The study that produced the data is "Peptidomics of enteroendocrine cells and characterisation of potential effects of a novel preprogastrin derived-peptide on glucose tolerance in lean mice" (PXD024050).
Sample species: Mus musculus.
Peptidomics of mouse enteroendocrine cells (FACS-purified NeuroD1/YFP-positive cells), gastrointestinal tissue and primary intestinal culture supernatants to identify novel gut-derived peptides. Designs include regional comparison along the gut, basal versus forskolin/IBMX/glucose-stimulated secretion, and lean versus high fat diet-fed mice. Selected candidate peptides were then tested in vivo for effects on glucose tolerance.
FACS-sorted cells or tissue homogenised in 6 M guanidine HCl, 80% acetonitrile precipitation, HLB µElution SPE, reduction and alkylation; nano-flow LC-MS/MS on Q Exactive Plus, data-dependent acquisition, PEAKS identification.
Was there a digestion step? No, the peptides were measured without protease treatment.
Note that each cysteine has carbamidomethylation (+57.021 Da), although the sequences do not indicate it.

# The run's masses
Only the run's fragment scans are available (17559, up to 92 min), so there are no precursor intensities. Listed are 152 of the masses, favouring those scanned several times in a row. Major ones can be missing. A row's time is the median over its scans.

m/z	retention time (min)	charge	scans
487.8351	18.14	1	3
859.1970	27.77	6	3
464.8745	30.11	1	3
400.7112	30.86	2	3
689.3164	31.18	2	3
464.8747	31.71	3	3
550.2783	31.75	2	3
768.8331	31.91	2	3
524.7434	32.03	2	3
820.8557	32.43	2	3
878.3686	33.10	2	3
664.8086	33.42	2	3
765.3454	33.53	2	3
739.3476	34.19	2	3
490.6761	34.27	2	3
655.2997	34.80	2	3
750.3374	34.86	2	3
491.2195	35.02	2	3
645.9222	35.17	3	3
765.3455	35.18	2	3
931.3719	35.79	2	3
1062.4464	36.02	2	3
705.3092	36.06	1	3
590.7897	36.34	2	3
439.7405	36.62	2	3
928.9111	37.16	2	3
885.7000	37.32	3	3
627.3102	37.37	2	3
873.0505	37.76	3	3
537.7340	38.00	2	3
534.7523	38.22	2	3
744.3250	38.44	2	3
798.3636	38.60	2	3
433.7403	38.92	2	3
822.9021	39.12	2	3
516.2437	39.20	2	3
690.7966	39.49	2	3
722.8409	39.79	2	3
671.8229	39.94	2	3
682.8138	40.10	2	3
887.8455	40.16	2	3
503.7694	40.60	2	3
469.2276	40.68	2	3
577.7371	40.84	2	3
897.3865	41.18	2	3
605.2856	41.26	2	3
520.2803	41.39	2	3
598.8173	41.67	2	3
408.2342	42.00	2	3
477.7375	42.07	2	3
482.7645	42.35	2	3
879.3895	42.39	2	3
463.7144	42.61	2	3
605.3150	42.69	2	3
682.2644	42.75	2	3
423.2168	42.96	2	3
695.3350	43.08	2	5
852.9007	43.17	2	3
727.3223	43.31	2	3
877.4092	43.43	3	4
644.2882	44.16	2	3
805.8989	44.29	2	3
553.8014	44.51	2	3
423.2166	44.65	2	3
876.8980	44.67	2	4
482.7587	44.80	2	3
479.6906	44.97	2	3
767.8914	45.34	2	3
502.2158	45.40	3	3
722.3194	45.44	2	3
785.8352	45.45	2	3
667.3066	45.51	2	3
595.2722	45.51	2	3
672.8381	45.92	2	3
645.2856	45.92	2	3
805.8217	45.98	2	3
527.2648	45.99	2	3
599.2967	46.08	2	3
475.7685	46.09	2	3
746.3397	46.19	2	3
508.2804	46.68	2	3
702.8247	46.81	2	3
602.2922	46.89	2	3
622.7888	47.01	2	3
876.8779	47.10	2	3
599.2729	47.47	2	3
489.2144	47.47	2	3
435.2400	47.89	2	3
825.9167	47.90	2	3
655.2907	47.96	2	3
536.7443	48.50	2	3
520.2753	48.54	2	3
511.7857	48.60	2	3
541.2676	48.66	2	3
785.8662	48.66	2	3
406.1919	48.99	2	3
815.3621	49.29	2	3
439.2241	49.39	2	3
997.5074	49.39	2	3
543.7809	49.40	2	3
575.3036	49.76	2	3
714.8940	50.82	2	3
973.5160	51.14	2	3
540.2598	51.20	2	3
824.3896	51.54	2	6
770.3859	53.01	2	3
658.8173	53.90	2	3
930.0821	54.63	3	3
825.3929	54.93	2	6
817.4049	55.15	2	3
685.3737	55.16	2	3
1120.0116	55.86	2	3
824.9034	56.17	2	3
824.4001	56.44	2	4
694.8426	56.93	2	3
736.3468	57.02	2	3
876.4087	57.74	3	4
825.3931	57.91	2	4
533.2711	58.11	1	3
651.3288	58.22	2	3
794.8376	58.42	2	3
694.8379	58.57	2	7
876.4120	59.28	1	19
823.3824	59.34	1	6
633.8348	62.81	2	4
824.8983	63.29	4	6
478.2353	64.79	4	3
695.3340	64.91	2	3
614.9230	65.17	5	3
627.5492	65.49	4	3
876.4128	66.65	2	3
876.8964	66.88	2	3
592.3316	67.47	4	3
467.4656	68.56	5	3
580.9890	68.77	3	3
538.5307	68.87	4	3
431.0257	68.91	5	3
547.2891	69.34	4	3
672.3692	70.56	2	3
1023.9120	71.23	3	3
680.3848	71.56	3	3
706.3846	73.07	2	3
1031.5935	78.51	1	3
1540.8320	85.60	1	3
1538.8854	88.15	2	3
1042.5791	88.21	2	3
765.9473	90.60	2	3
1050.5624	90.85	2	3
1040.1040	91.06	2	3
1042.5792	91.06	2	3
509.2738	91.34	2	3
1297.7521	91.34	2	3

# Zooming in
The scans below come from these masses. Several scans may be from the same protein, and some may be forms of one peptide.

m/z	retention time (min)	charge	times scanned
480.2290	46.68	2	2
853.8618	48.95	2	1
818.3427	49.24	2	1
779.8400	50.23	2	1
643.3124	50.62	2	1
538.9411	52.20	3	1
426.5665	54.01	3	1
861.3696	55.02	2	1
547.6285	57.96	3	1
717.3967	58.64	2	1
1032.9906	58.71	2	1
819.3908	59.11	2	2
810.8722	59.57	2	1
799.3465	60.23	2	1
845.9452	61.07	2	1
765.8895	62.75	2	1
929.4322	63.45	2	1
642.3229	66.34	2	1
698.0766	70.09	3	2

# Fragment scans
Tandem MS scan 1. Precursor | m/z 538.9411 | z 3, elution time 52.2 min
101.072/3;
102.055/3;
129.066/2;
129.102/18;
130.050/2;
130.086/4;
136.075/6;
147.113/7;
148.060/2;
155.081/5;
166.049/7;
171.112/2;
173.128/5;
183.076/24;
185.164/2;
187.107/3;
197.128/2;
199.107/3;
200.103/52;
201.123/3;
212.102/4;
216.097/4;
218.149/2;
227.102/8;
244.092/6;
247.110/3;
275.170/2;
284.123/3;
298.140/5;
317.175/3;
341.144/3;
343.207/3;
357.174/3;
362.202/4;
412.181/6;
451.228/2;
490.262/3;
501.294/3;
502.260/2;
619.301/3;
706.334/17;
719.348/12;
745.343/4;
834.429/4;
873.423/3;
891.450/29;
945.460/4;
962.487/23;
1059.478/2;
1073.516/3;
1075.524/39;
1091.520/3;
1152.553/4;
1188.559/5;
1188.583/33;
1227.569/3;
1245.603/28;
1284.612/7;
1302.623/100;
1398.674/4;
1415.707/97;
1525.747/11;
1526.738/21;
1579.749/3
Peak labels: y1 = 147.113, y2 = 218.149, y3 = 275.170, y4 = 362.202, y5 = 490.262, y6 = 619.301, y7 = 706.334, y8 = 834.429, y9 = 891.450, y10 = 962.487, y11 = 1091.520, y12 = 1188.583, y13 = 1245.603, y14 = 1302.623, y15 = 1415.707, b2 = 200.103, y1-H2O = 129.102, y1-NH3 = 130.086, y2-NH3 = 201.123, y10-NH3 = 945.460, y11-H2O = 1073.516, y14-H2O = 1284.612, y15-NH3 = 1398.674, y16-H2O = 1525.747, y16-NH3 = 1526.738, b2-NH3 = 183.076, internal AG = 129.066, internal GP = 155.081, internal IG = 171.112, internal PE-CO = 199.107, internal GGP = 212.102, internal QS = 216.097, internal PE = 227.102, internal GPE = 284.123, internal PEA = 298.140, internal GGPE = 341.144, imm Q = 101.072, imm E = 102.055
Possible peptides:
1) AQIGGPEAGKSEQSGAK	secure
From: Heat shock protein beta-1 (Hspb1, P14602)

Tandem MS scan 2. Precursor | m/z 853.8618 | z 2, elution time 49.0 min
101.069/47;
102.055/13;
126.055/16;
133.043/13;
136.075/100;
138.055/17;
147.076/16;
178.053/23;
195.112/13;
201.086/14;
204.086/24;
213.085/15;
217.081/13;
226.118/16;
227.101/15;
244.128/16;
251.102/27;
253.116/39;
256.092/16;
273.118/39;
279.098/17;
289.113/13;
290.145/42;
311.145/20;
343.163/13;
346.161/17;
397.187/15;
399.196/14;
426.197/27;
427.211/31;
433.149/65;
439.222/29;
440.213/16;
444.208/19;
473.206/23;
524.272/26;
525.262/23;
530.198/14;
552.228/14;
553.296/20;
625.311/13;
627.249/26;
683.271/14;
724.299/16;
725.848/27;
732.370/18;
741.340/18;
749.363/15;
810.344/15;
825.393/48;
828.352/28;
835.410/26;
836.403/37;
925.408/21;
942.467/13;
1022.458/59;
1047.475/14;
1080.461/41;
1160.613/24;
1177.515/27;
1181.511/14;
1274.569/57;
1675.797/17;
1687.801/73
Peak labels: y2 = 253.116, y10 = 1080.461, y11 = 1177.515, y12 = 1274.569, b3 = 273.118, b4 = 433.149, b5 = 530.198, b6 = 627.249, b7 = 724.299, b11 = 1181.511, b3-NH3 = 256.092, imm Q = 101.069, imm C(cam) = 133.043, imm Y = 136.075
Possible peptides:
1) SGQCPPPPTCVGTDYA	probable
From: Lipoma-preferred partner homolog (Lpp, Q8BFW7)

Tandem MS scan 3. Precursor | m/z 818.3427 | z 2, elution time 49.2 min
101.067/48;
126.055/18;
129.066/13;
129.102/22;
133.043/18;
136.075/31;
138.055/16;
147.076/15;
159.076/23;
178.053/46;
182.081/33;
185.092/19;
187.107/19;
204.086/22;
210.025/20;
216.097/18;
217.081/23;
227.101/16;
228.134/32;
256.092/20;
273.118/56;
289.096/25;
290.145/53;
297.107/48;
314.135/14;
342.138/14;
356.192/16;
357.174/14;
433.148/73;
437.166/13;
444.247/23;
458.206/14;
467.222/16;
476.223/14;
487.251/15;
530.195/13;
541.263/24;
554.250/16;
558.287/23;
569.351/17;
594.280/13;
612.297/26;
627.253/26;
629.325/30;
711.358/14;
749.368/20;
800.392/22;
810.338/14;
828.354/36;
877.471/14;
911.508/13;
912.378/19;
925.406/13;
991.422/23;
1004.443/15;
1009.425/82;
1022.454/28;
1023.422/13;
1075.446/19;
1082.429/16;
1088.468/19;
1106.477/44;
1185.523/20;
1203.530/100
Relative to scan 2, the neutral mass is about 71.04 Da lighter. Recurring here: scan 2's b3, b4, b5 and b6. Shifted by that mass: scan 2's y2 to 182.081 (y1 here), y10 to 1009.425 (y9 here), y11 to 1106.477 (y10 here), y12 to 1203.530 (y11 here).
Peak labels: y1 = 182.081, y2 = 297.107, y8 = 912.378, y9 = 1009.425, y10 = 1106.477, y11 = 1203.530, b3 = 273.118, b4 = 433.148, b5 = 530.195, b6 = 627.253, b10 = 1082.429, y4-H2O = 437.166, y9-H2O = 991.422, y10-H2O = 1088.468, y11-H2O = 1185.523, b3-NH3 = 256.092, internal GT = 159.076, internal TD = 217.081, internal QC = 289.096, internal PTCV = 458.206, imm C(cam) = 133.043, imm Y = 136.075
Possible peptides:
1) SGQCPPPPTCVGTDY	secure
From: Lipoma-preferred partner homolog (Lpp, Q8BFW7)

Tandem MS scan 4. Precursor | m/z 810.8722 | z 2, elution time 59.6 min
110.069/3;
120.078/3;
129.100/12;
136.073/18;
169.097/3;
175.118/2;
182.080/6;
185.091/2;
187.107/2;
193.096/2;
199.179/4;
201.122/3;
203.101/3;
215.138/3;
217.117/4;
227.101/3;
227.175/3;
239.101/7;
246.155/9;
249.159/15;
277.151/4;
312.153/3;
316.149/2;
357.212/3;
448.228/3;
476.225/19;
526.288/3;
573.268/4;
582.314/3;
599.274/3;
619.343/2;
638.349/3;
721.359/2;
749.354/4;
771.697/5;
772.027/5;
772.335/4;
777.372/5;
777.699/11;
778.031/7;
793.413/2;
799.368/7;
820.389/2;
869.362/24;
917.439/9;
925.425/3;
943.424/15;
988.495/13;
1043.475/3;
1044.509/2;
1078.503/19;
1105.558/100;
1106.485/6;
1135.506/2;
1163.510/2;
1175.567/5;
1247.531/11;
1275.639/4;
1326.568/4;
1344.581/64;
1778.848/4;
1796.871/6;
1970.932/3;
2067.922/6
Peak labels: y1 = 182.080, y2 = 239.101, y8 = 869.362, y12 = 1247.531, y13 = 1344.581, b2 = 277.151, y13-H2O = 1326.568, a2 = 249.159, internal PPSGH = 476.225, imm H = 110.069, imm Y = 136.073
Possible peptides:
1) YIPPSGHPPESGYGY	probable
From: Lipoma-preferred partner homolog (Lpp, Q8BFW7)

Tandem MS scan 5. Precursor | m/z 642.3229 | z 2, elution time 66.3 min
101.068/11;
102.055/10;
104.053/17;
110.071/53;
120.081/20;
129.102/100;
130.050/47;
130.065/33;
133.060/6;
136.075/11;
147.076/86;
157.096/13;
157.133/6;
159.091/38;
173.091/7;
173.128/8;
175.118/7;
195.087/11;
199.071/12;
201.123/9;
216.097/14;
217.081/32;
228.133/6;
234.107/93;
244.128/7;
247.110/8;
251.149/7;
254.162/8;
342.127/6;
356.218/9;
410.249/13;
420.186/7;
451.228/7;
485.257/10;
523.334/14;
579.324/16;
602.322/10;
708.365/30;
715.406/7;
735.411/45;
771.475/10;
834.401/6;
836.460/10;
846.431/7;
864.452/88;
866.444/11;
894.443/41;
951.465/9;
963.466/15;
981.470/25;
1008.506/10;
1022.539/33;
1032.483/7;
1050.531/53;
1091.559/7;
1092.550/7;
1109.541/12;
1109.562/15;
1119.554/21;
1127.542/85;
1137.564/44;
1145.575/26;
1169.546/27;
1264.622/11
Peak labels: y1 = 147.076, y2 = 234.107, y3 = 420.186, y9 = 1127.542, b2 = 157.096, b4 = 410.249, b5 = 523.334, b7 = 735.411, b8 = 864.452, b9 = 1050.531, b10 = 1137.564, y1-NH3 = 130.050, y2-H2O = 216.097, y2-NH3 = 217.081, y9-H2O = 1109.541, b10-H2O = 1119.554, a2 = 129.102, a8 = 836.460, a9 = 1022.539, a10 = 1109.562, internal PR = 254.162, internal PDE = 342.127, internal PRLPD = 579.324, internal PRLPDE = 708.365, imm E = 102.055, imm W = 159.091
Possible peptides:
1) GVPRLPDEWSQ	secure
From: Heat shock protein beta-1 (Hspb1, P14602)

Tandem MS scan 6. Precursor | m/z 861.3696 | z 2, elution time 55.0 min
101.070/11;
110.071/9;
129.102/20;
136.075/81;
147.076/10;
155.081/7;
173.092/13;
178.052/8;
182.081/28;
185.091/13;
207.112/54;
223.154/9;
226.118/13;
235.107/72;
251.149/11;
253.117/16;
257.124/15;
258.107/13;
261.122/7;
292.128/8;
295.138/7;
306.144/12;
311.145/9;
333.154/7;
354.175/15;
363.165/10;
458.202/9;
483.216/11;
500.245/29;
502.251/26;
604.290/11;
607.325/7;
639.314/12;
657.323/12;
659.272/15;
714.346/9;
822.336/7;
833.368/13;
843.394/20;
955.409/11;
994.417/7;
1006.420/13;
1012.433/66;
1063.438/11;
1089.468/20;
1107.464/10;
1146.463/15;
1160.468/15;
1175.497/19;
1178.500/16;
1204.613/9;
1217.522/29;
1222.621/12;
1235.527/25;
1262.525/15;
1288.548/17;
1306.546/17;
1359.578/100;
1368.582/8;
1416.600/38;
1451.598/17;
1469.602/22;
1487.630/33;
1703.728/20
Peak labels: y1 = 182.081, y2 = 253.117, y9 = 955.409, y10 = 1012.433, y11 = 1175.497, y12 = 1262.525, y13 = 1359.578, y14 = 1416.600, y15 = 1487.630, b2 = 235.107, b3 = 306.144, b4 = 363.165, b14 = 1368.582, y10-H2O = 994.417, a2 = 207.112, internal GP = 155.081, internal TA = 173.092, internal PS = 185.091, internal AGP = 226.118, imm Y = 136.075
Possible peptides:
1) YAAGPSYGGRSEGDTAY	secure
From: Lipoma-preferred partner homolog (Lpp, Q8BFW7)

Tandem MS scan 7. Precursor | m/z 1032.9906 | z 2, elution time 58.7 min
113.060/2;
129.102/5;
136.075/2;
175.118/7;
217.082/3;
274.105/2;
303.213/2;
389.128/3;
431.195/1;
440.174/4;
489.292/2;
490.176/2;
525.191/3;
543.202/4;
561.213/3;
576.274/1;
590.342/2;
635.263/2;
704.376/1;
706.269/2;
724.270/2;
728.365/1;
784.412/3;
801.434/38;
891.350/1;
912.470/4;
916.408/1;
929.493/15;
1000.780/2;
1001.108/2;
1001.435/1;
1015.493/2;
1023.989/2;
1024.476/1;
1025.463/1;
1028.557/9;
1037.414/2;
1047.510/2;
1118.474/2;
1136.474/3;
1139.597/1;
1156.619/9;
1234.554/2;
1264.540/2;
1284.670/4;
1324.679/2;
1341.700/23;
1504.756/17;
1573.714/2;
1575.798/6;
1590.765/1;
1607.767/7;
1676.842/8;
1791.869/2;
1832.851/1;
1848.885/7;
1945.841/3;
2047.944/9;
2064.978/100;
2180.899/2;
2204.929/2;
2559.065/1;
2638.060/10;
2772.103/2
Peak labels: y1 = 175.118, y2 = 303.213, y3 = 489.292, y4 = 590.342, y5 = 704.376, y6 = 801.434, y7 = 929.493, y8 = 1028.557, y9 = 1156.619, y10 = 1284.670, y11 = 1341.700, y12 = 1504.756, y13 = 1575.798, y14 = 1676.842, y15 = 1791.869, y16 = 1848.885, b2 = 217.082, b3 = 274.105, b4 = 389.128, b5 = 490.176, b6 = 561.213, b7 = 724.270, b10 = 1037.414, b11 = 1136.474, b12 = 1264.540, y6-NH3 = 784.412, y7-NH3 = 912.470, y9-NH3 = 1139.597, y11-NH3 = 1324.679, b6-H2O = 543.202, b7-H2O = 706.269, b9-H2O = 891.350, b11-H2O = 1118.474, p-H2O^2 = 1023.989, p-NH3^2 = 1024.476, p = 2064.978, imm Y = 136.075
Possible peptides:
1) SEGDTAYGQQVQPNTWKR	secure
From: Lipoma-preferred partner homolog (Lpp, Q8BFW7)

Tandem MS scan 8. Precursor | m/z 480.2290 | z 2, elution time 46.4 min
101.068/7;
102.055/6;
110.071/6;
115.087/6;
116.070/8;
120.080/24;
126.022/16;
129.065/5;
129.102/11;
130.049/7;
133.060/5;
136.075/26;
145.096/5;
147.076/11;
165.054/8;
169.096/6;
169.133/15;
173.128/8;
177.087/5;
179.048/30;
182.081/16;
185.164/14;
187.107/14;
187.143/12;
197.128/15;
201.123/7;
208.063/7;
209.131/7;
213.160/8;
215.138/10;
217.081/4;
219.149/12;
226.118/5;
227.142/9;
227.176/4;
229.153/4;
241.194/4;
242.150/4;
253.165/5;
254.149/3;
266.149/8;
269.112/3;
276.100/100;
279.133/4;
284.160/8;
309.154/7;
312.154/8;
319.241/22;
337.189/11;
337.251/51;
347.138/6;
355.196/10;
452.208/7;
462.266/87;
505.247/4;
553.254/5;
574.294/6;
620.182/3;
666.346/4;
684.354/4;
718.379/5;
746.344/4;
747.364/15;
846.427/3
Peak labels: y1 = 179.048, y2 = 276.100, y3 = 347.138, b2 = 215.138, b7 = 684.354, b2-H2O = 197.128, b3-H2O = 312.154, b7-H2O = 666.346, a2 = 187.143, internal PVS-H2O = 266.149, internal PVS = 284.160, internal PVSA = 355.196
Possible peptides:
1) ITDPVSAPC	favoured
From: Lipoma-preferred partner homolog (Lpp, Q8BFW7), if the peptide is right

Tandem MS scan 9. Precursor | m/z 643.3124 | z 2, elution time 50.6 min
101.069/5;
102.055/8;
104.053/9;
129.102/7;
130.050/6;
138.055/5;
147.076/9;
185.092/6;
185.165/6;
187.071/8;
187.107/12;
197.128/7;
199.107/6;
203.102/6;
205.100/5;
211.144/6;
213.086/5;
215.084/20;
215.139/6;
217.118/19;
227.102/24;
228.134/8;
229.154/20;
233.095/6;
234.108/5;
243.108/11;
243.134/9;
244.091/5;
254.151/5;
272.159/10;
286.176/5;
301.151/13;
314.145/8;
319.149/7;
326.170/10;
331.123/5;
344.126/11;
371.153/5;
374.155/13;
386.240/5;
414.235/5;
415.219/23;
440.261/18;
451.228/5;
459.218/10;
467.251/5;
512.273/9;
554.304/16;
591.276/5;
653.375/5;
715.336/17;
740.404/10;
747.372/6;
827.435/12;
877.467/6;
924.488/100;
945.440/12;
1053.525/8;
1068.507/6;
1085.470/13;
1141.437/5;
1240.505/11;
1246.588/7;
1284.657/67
Peak labels: y2 = 187.107, y4 = 440.261, y5 = 554.304, y6 = 653.375, y7 = 740.404, y8 = 827.435, y9 = 924.488, y10 = 1053.525, b2 = 233.095, b2-H2O = 215.084, b3-H2O = 344.126, a2 = 205.100, internal SVN = 301.151, imm E = 102.055, imm M = 104.053
Possible peptides:
1) MTEPSSVNPRPA	secure
From: KN motif and ankyrin repeat domain-containing protein 2 (Kank2, Q8BX02)

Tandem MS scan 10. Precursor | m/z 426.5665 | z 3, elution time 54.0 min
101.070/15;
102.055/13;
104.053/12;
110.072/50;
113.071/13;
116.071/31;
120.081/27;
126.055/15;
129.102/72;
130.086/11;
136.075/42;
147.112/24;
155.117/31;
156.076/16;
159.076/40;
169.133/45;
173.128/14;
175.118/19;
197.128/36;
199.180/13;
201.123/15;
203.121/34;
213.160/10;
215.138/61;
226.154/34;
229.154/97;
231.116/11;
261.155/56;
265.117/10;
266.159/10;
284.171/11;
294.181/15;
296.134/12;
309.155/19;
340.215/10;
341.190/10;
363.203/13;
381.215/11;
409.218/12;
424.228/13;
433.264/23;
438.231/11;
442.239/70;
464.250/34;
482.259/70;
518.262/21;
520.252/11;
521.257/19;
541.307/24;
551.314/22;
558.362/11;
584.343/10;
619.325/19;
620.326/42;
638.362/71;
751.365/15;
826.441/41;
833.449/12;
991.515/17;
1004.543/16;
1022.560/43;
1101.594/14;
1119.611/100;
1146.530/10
Peak labels: y1 = 147.112, y2 = 284.171, y3 = 341.190, y4 = 442.239, y5 = 541.307, y6 = 638.362, y8 = 826.441, y10 = 1022.560, y11 = 1119.611, b2 = 159.076, y1-H2O = 129.102, y1-NH3 = 130.086, y2-H2O = 266.159, y4-H2O = 424.228, y10-H2O = 1004.543, y11-H2O = 1101.594, internal PPV = 294.181, internal TGH = 296.134, internal SPPV = 381.215, internal PPVST = 482.259, imm H = 110.072
Possible peptides:
1) ASPPVSTPVTGHK	secure
From: Lipoma-preferred partner homolog (Lpp, Q8BFW7)

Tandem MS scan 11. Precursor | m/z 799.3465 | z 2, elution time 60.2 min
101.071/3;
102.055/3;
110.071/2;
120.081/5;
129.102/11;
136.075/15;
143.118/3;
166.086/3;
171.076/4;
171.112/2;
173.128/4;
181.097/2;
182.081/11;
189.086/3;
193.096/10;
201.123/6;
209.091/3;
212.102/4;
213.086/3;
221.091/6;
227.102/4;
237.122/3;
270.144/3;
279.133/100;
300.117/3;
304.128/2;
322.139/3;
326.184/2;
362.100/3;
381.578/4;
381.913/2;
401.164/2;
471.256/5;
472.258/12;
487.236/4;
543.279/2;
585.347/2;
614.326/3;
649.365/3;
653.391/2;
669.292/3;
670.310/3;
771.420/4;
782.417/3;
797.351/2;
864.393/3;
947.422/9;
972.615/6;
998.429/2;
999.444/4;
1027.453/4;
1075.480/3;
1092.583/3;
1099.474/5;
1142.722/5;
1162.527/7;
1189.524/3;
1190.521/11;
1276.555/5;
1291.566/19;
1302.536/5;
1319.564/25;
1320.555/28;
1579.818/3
Peak labels: y1 = 182.081, y2 = 279.133, y7 = 947.422, y8 = 1075.480, y9 = 1189.524, y10 = 1276.555, b2 = 221.091, b3 = 322.139, b8 = 864.393, b9 = 1027.453, b10 = 1190.521, b11 = 1319.564, b3-H2O = 304.128, b11-NH3 = 1302.536, a2 = 193.096, a10 = 1162.527, a11 = 1291.566, internal TS-H2O = 171.076, internal TS = 189.086, internal EP-H2O = 209.091, internal EP = 227.102, imm Q = 101.071, imm E = 102.055, imm Y = 136.075
Possible peptides:
1) GYTSNQGRYYEPY	secure
From: Lipoma-preferred partner homolog (Lpp, Q8BFW7)

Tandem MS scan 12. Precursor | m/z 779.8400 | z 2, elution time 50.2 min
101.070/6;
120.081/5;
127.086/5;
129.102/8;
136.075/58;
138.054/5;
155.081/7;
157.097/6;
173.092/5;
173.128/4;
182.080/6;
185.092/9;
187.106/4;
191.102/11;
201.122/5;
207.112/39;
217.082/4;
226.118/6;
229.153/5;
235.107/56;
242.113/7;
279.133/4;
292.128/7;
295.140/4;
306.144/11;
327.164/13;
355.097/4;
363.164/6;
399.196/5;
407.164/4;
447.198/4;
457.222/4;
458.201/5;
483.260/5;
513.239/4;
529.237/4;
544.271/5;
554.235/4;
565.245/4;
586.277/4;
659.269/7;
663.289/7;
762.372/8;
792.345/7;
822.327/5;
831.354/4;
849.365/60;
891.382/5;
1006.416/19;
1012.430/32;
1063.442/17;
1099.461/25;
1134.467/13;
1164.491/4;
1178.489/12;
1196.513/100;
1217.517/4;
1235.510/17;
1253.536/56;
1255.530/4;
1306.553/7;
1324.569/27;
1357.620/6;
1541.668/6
Against scan 6, this peptide measures about 163.06 Da lighter. The peaks in common include scan 6's b2, b3 and b4. Moved by the same mass: that scan's y9 to 792.345 (y8 here), y10 to 849.365 (y9 here), y11 to 1012.430 (y10 here), y12 to 1099.461 (y11 here), y15 to 1324.569 (y14 here).
Peak labels: y2 = 191.102, y8 = 792.345, y9 = 849.365, y10 = 1012.430, y11 = 1099.461, y14 = 1324.569, b2 = 235.107, b3 = 306.144, b4 = 363.164, y2-H2O = 173.092, y9-H2O = 831.354, y14-H2O = 1306.553, b6-H2O = 529.237, a2 = 207.112, internal GP-CO = 127.086, internal GP = 155.081, internal PS-CO = 157.097, internal PS = 185.092, internal SE = 217.082, internal AGP = 226.118, internal GPS = 242.113, imm Y = 136.075
Possible peptides:
1) YAAGPSYGGRSEGDTA	secure
From: Lipoma-preferred partner homolog (Lpp, Q8BFW7)

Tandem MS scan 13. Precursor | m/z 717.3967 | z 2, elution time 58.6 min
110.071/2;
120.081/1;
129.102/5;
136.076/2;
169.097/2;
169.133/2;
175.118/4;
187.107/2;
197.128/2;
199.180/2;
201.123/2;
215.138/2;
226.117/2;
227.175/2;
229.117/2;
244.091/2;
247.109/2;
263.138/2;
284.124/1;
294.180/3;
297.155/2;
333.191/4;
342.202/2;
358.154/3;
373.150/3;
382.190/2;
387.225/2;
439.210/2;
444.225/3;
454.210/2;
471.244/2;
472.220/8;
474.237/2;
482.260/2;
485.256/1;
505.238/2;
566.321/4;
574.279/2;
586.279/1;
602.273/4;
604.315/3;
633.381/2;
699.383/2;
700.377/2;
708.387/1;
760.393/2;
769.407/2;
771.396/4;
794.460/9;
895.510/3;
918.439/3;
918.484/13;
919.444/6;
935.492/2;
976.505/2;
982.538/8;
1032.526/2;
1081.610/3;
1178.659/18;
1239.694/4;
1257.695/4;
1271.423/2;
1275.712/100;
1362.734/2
Against scan 10, this peptide measures about 156.10 Da heavier. Shifted by that mass: scan 10's y6 to 794.460 (y7 here), y8 to 982.538 (y9 here), y10 to 1178.659 (y11 here), y11 to 1275.712 (y12 here).
Peak labels: y1 = 175.118, y7 = 794.460, y8 = 895.510, y9 = 982.538, y10 = 1081.610, y11 = 1178.659, y12 = 1275.712, y13 = 1362.734, y12-H2O = 1257.695, b11-H2O = 976.505, p-H2O^2 = 708.387, internal VS-H2O = 169.097, internal PV-CO = 169.133, internal VS = 187.107, internal PV = 197.128, internal VT = 201.123, internal PPV = 294.180, internal PPVST = 482.260, imm H = 110.071
Possible peptides:
1) ASPPVSTPVTGHKR	secure
From: Lipoma-preferred partner homolog (Lpp, Q8BFW7)

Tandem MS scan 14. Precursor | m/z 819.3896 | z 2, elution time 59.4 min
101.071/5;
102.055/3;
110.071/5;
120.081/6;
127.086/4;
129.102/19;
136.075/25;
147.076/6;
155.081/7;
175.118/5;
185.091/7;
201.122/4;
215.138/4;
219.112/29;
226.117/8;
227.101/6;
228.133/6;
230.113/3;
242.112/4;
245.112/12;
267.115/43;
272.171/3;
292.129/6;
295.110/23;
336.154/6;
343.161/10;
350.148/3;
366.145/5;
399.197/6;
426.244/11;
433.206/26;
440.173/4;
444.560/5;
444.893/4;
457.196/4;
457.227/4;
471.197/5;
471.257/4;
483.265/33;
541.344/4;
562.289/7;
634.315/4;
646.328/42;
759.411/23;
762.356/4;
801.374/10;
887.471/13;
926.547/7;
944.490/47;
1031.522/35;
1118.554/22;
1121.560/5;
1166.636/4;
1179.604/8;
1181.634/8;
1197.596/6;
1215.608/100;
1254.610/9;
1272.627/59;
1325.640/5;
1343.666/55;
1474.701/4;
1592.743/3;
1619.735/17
Peak labels: y1 = 175.118, y2 = 272.171, y4 = 426.244, y5 = 483.265, y6 = 646.328, y7 = 759.411, y8 = 887.471, y9 = 944.490, y10 = 1031.522, y11 = 1118.554, y12 = 1215.608, y13 = 1272.627, y14 = 1343.666, y15 = 1474.701, b2 = 295.110, b3 = 366.145, y12-H2O = 1197.596, y13-H2O = 1254.610, a2 = 267.115, internal GP-CO = 127.086, internal GP = 155.081, internal PS = 185.091, internal AGP = 226.117, internal GPS = 242.112, imm Q = 101.071, imm Y = 136.075
Possible peptides:
1) YMAGPSSGQIYGPGPR	secure
From: Lipoma-preferred partner homolog (Lpp, Q8BFW7)

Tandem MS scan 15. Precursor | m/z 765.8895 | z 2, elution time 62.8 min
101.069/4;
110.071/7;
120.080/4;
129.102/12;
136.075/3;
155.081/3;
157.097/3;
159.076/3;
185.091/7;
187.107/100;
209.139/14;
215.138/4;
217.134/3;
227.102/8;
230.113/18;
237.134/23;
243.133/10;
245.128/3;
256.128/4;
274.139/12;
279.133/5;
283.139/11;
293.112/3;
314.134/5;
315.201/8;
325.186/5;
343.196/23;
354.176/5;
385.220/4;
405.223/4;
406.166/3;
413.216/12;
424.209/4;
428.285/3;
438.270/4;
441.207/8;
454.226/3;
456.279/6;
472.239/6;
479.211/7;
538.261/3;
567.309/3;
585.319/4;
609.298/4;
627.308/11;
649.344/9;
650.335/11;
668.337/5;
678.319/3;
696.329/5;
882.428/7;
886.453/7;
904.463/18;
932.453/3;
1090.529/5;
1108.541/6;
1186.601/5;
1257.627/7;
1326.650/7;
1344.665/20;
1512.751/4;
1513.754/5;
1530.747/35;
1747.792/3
Peak labels: y2 = 187.107, y3 = 274.139, y7 = 627.308, y10 = 882.428, b2 = 237.134, b4 = 405.223, b6 = 649.344, b9 = 904.463, b12 = 1186.601, b13 = 1257.627, b14 = 1344.665, y3-H2O = 256.128, y7-H2O = 609.298, y12-H2O = 1108.541, b9-H2O = 886.453, b14-H2O = 1326.650, a2 = 209.139, internal PG = 155.081, internal SP-CO = 157.097, internal GT = 159.076, internal SP = 185.091, internal PF-CO = 217.134, internal PF = 245.128, internal PGQ = 283.139, internal PGQA = 354.176, internal PAPF = 413.216, internal PGQAS = 441.207, internal PGTPGQ = 538.261, imm Q = 101.069, imm H = 110.071, imm F = 120.080
Possible peptides:
1) HVPAPFPGTPGQASPA	probable
From: KN motif and ankyrin repeat domain-containing protein 2 (Kank2, Q8BX02)

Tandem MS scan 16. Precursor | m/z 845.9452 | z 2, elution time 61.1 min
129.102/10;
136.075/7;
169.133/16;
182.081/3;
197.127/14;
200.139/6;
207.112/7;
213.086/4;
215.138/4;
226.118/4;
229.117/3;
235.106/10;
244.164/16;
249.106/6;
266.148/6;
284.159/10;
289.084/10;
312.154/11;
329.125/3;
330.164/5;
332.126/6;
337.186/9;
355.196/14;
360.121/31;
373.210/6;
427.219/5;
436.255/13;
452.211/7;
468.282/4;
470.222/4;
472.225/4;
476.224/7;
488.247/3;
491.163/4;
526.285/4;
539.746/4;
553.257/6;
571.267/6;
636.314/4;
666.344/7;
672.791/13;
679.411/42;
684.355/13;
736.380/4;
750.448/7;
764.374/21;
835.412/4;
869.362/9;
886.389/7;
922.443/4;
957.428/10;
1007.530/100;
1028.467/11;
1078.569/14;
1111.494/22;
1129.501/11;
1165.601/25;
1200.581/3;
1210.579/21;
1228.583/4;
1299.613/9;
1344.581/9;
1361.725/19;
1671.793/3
Peak labels: y2 = 244.164, y6 = 679.411, y7 = 750.448, y9 = 1007.530, y10 = 1078.569, y11 = 1165.601, y13 = 1361.725, b2 = 215.138, b3 = 330.164, b4 = 427.219, b5 = 526.285, b7 = 684.355, y1-H2O = 129.102, y3-NH3 = 355.196, y4-NH3 = 468.282, b2-H2O = 197.127, b3-H2O = 312.154, b7-H2O = 666.344, internal DP = 213.086, internal QP = 226.118, internal APP = 266.148, internal PVS = 284.159, internal APC = 329.125, internal PPLQ = 436.255, internal PCAPPL = 636.314
Possible peptides:
1) ITDPVSAPCAPPLQPK	secure
From: Lipoma-preferred partner homolog (Lpp, Q8BFW7)

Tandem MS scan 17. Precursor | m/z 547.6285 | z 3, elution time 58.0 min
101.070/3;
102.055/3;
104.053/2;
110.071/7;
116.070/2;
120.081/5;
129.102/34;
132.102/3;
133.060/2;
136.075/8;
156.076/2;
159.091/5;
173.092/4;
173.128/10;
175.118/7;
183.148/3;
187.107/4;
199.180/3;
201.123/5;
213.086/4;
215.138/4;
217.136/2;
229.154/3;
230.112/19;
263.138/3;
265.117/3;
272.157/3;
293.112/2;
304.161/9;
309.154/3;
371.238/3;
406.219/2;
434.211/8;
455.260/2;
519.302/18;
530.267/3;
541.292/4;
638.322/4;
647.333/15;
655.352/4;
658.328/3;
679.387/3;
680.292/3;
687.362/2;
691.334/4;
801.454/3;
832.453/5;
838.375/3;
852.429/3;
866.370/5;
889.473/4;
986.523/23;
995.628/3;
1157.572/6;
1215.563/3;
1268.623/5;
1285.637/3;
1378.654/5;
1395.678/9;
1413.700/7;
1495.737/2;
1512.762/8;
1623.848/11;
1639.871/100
Peak labels: y1 = 175.118, y2 = 304.161, y5 = 647.333, y7 = 832.453, y8 = 889.473, y9 = 986.523, y11 = 1157.572, y12 = 1285.637, y13 = 1413.700, y14 = 1512.762, b6 = 655.352, y12-NH3 = 1268.623, y13-H2O = 1395.678, y14-NH3 = 1495.737, b6-NH3 = 638.322, imm Q = 101.070, imm E = 102.055
Possible peptides:
1) KVQQGNPGGKTLEER	secure
From: Lipoma-preferred partner homolog (Lpp, Q8BFW7)

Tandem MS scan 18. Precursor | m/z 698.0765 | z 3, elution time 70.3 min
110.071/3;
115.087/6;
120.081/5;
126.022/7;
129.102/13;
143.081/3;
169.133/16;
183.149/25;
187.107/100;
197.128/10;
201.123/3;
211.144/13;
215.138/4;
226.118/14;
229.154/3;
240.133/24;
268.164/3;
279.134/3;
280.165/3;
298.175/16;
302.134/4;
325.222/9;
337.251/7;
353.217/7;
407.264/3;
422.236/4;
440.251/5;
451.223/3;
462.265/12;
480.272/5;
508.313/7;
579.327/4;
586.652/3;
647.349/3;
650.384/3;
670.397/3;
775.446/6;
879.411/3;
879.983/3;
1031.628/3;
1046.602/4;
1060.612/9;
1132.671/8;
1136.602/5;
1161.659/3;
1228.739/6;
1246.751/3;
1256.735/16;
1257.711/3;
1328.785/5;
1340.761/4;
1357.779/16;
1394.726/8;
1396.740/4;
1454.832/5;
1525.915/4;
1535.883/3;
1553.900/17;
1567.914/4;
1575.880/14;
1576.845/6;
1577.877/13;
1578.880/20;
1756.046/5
Peak labels: y2 = 187.107, b2 = 143.081, b3 = 240.133, b4 = 353.217, b7 = 650.384, y3-H2O = 268.164, b14-NH3^2 = 670.397, a2 = 115.087, a4 = 325.222, p^2 = 1046.602, internal PVT-H2O = 280.165, internal PVT = 298.175, internal PIPV = 407.264, internal PQPV = 422.236, internal PIPVT = 508.313, internal PQPQPV = 647.349
Possible peptides:
1) AAPIPVTPIGTLKPQPQPVPA	probable
From: Lipoma-preferred partner homolog (Lpp, Q8BFW7)

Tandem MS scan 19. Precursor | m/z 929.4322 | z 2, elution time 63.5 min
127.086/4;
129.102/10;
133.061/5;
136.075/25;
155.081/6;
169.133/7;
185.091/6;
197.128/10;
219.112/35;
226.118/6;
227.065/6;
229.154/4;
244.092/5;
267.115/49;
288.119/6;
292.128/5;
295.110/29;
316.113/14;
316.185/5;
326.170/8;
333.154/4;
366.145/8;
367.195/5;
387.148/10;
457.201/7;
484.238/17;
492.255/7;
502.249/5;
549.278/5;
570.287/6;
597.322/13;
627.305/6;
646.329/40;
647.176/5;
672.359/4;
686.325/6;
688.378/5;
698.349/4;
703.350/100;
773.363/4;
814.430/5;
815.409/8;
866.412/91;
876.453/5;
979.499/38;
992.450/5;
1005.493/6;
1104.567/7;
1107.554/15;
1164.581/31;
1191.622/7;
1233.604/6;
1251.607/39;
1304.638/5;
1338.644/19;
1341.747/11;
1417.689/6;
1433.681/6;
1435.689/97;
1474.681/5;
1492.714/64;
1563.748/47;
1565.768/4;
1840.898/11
Compared with scan 14, this peptide measures about 220.09 Da heavier. Recurring here: scan 14's b2 and b3. Moved by the same mass: scan 14's y2 to 492.255 (y4 here), y4 to 646.329 (y6 here), y5 to 703.350 (y7 here), y6 to 866.412 (y8 here), y7 to 979.499 (y9 here).
Peak labels: y4 = 492.255, y5 = 549.278, y6 = 646.329, y7 = 703.350, y8 = 866.412, y9 = 979.499, y10 = 1107.554, y11 = 1164.581, y12 = 1251.607, y13 = 1338.644, y14 = 1435.689, y15 = 1492.714, y16 = 1563.748, b2 = 295.110, b3 = 366.145, b10 = 992.450, y7-NH3 = 686.325, y12-H2O = 1233.604, y14-H2O = 1417.689, a2 = 267.115, internal GP-CO = 127.086, internal GP = 155.081, internal PS = 185.091, internal AGP = 226.118, internal PSSGQ = 457.201, internal PSSGQI = 570.287, imm Y = 136.075
Possible peptides:
1) YMAGPSSGQIYGPGPRGY	secure
From: Lipoma-preferred partner homolog (Lpp, Q8BFW7)

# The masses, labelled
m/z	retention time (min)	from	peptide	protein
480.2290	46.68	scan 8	ITDPVSAPC (uncertain)	Lpp, if the peptide is right
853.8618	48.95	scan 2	SGQCPPPPTCVGTDYA	Lpp
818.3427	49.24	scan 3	SGQCPPPPTCVGTDY	Lpp
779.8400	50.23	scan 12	YAAGPSYGGRSEGDTA	Lpp
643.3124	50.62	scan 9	MTEPSSVNPRPA	Kank2
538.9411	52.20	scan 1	AQIGGPEAGKSEQSGAK	Hspb1
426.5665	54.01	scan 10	ASPPVSTPVTGHK	Lpp
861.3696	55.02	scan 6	YAAGPSYGGRSEGDTAY	Lpp
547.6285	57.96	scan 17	KVQQGNPGGKTLEER	Lpp
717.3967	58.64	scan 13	ASPPVSTPVTGHKR	Lpp
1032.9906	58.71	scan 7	SEGDTAYGQQVQPNTWKR	Lpp
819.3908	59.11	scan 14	YMAGPSSGQIYGPGPR	Lpp
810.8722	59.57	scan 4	YIPPSGHPPESGYGY	Lpp
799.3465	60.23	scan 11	GYTSNQGRYYEPY	Lpp
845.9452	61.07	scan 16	ITDPVSAPCAPPLQPK	Lpp
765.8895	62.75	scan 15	HVPAPFPGTPGQASPA	Kank2
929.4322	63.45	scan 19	YMAGPSSGQIYGPGPRGY	Lpp
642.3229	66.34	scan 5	GVPRLPDEWSQ	Hspb1
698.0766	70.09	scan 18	AAPIPVTPIGTLKPQPQPVPA	Lpp

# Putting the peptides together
- Scans 1 and 5: 2 peptides of Heat shock protein beta-1 (Hspb1, P14602). These scans cover residues 35-45 and 193-209 of its 209 residues.
- Scans 2, 3, 4, 6, 7, 10, 11, 12, 13, 14, 16, 17, 18 and 19: 14 peptides of Lipoma-preferred partner homolog (Lpp, Q8BFW7). These scans cover residues 100-114, 151-164, 189-209, 235-252, 260-329 and 357-372 of its 613 residues. Scan 8 may belong here too.
- Scans 9 and 15: 2 peptides of KN motif and ankyrin repeat domain-containing protein 2 (Kank2, Q8BX02). These scans cover residues 6-21 and 420-431 of its 843 residues.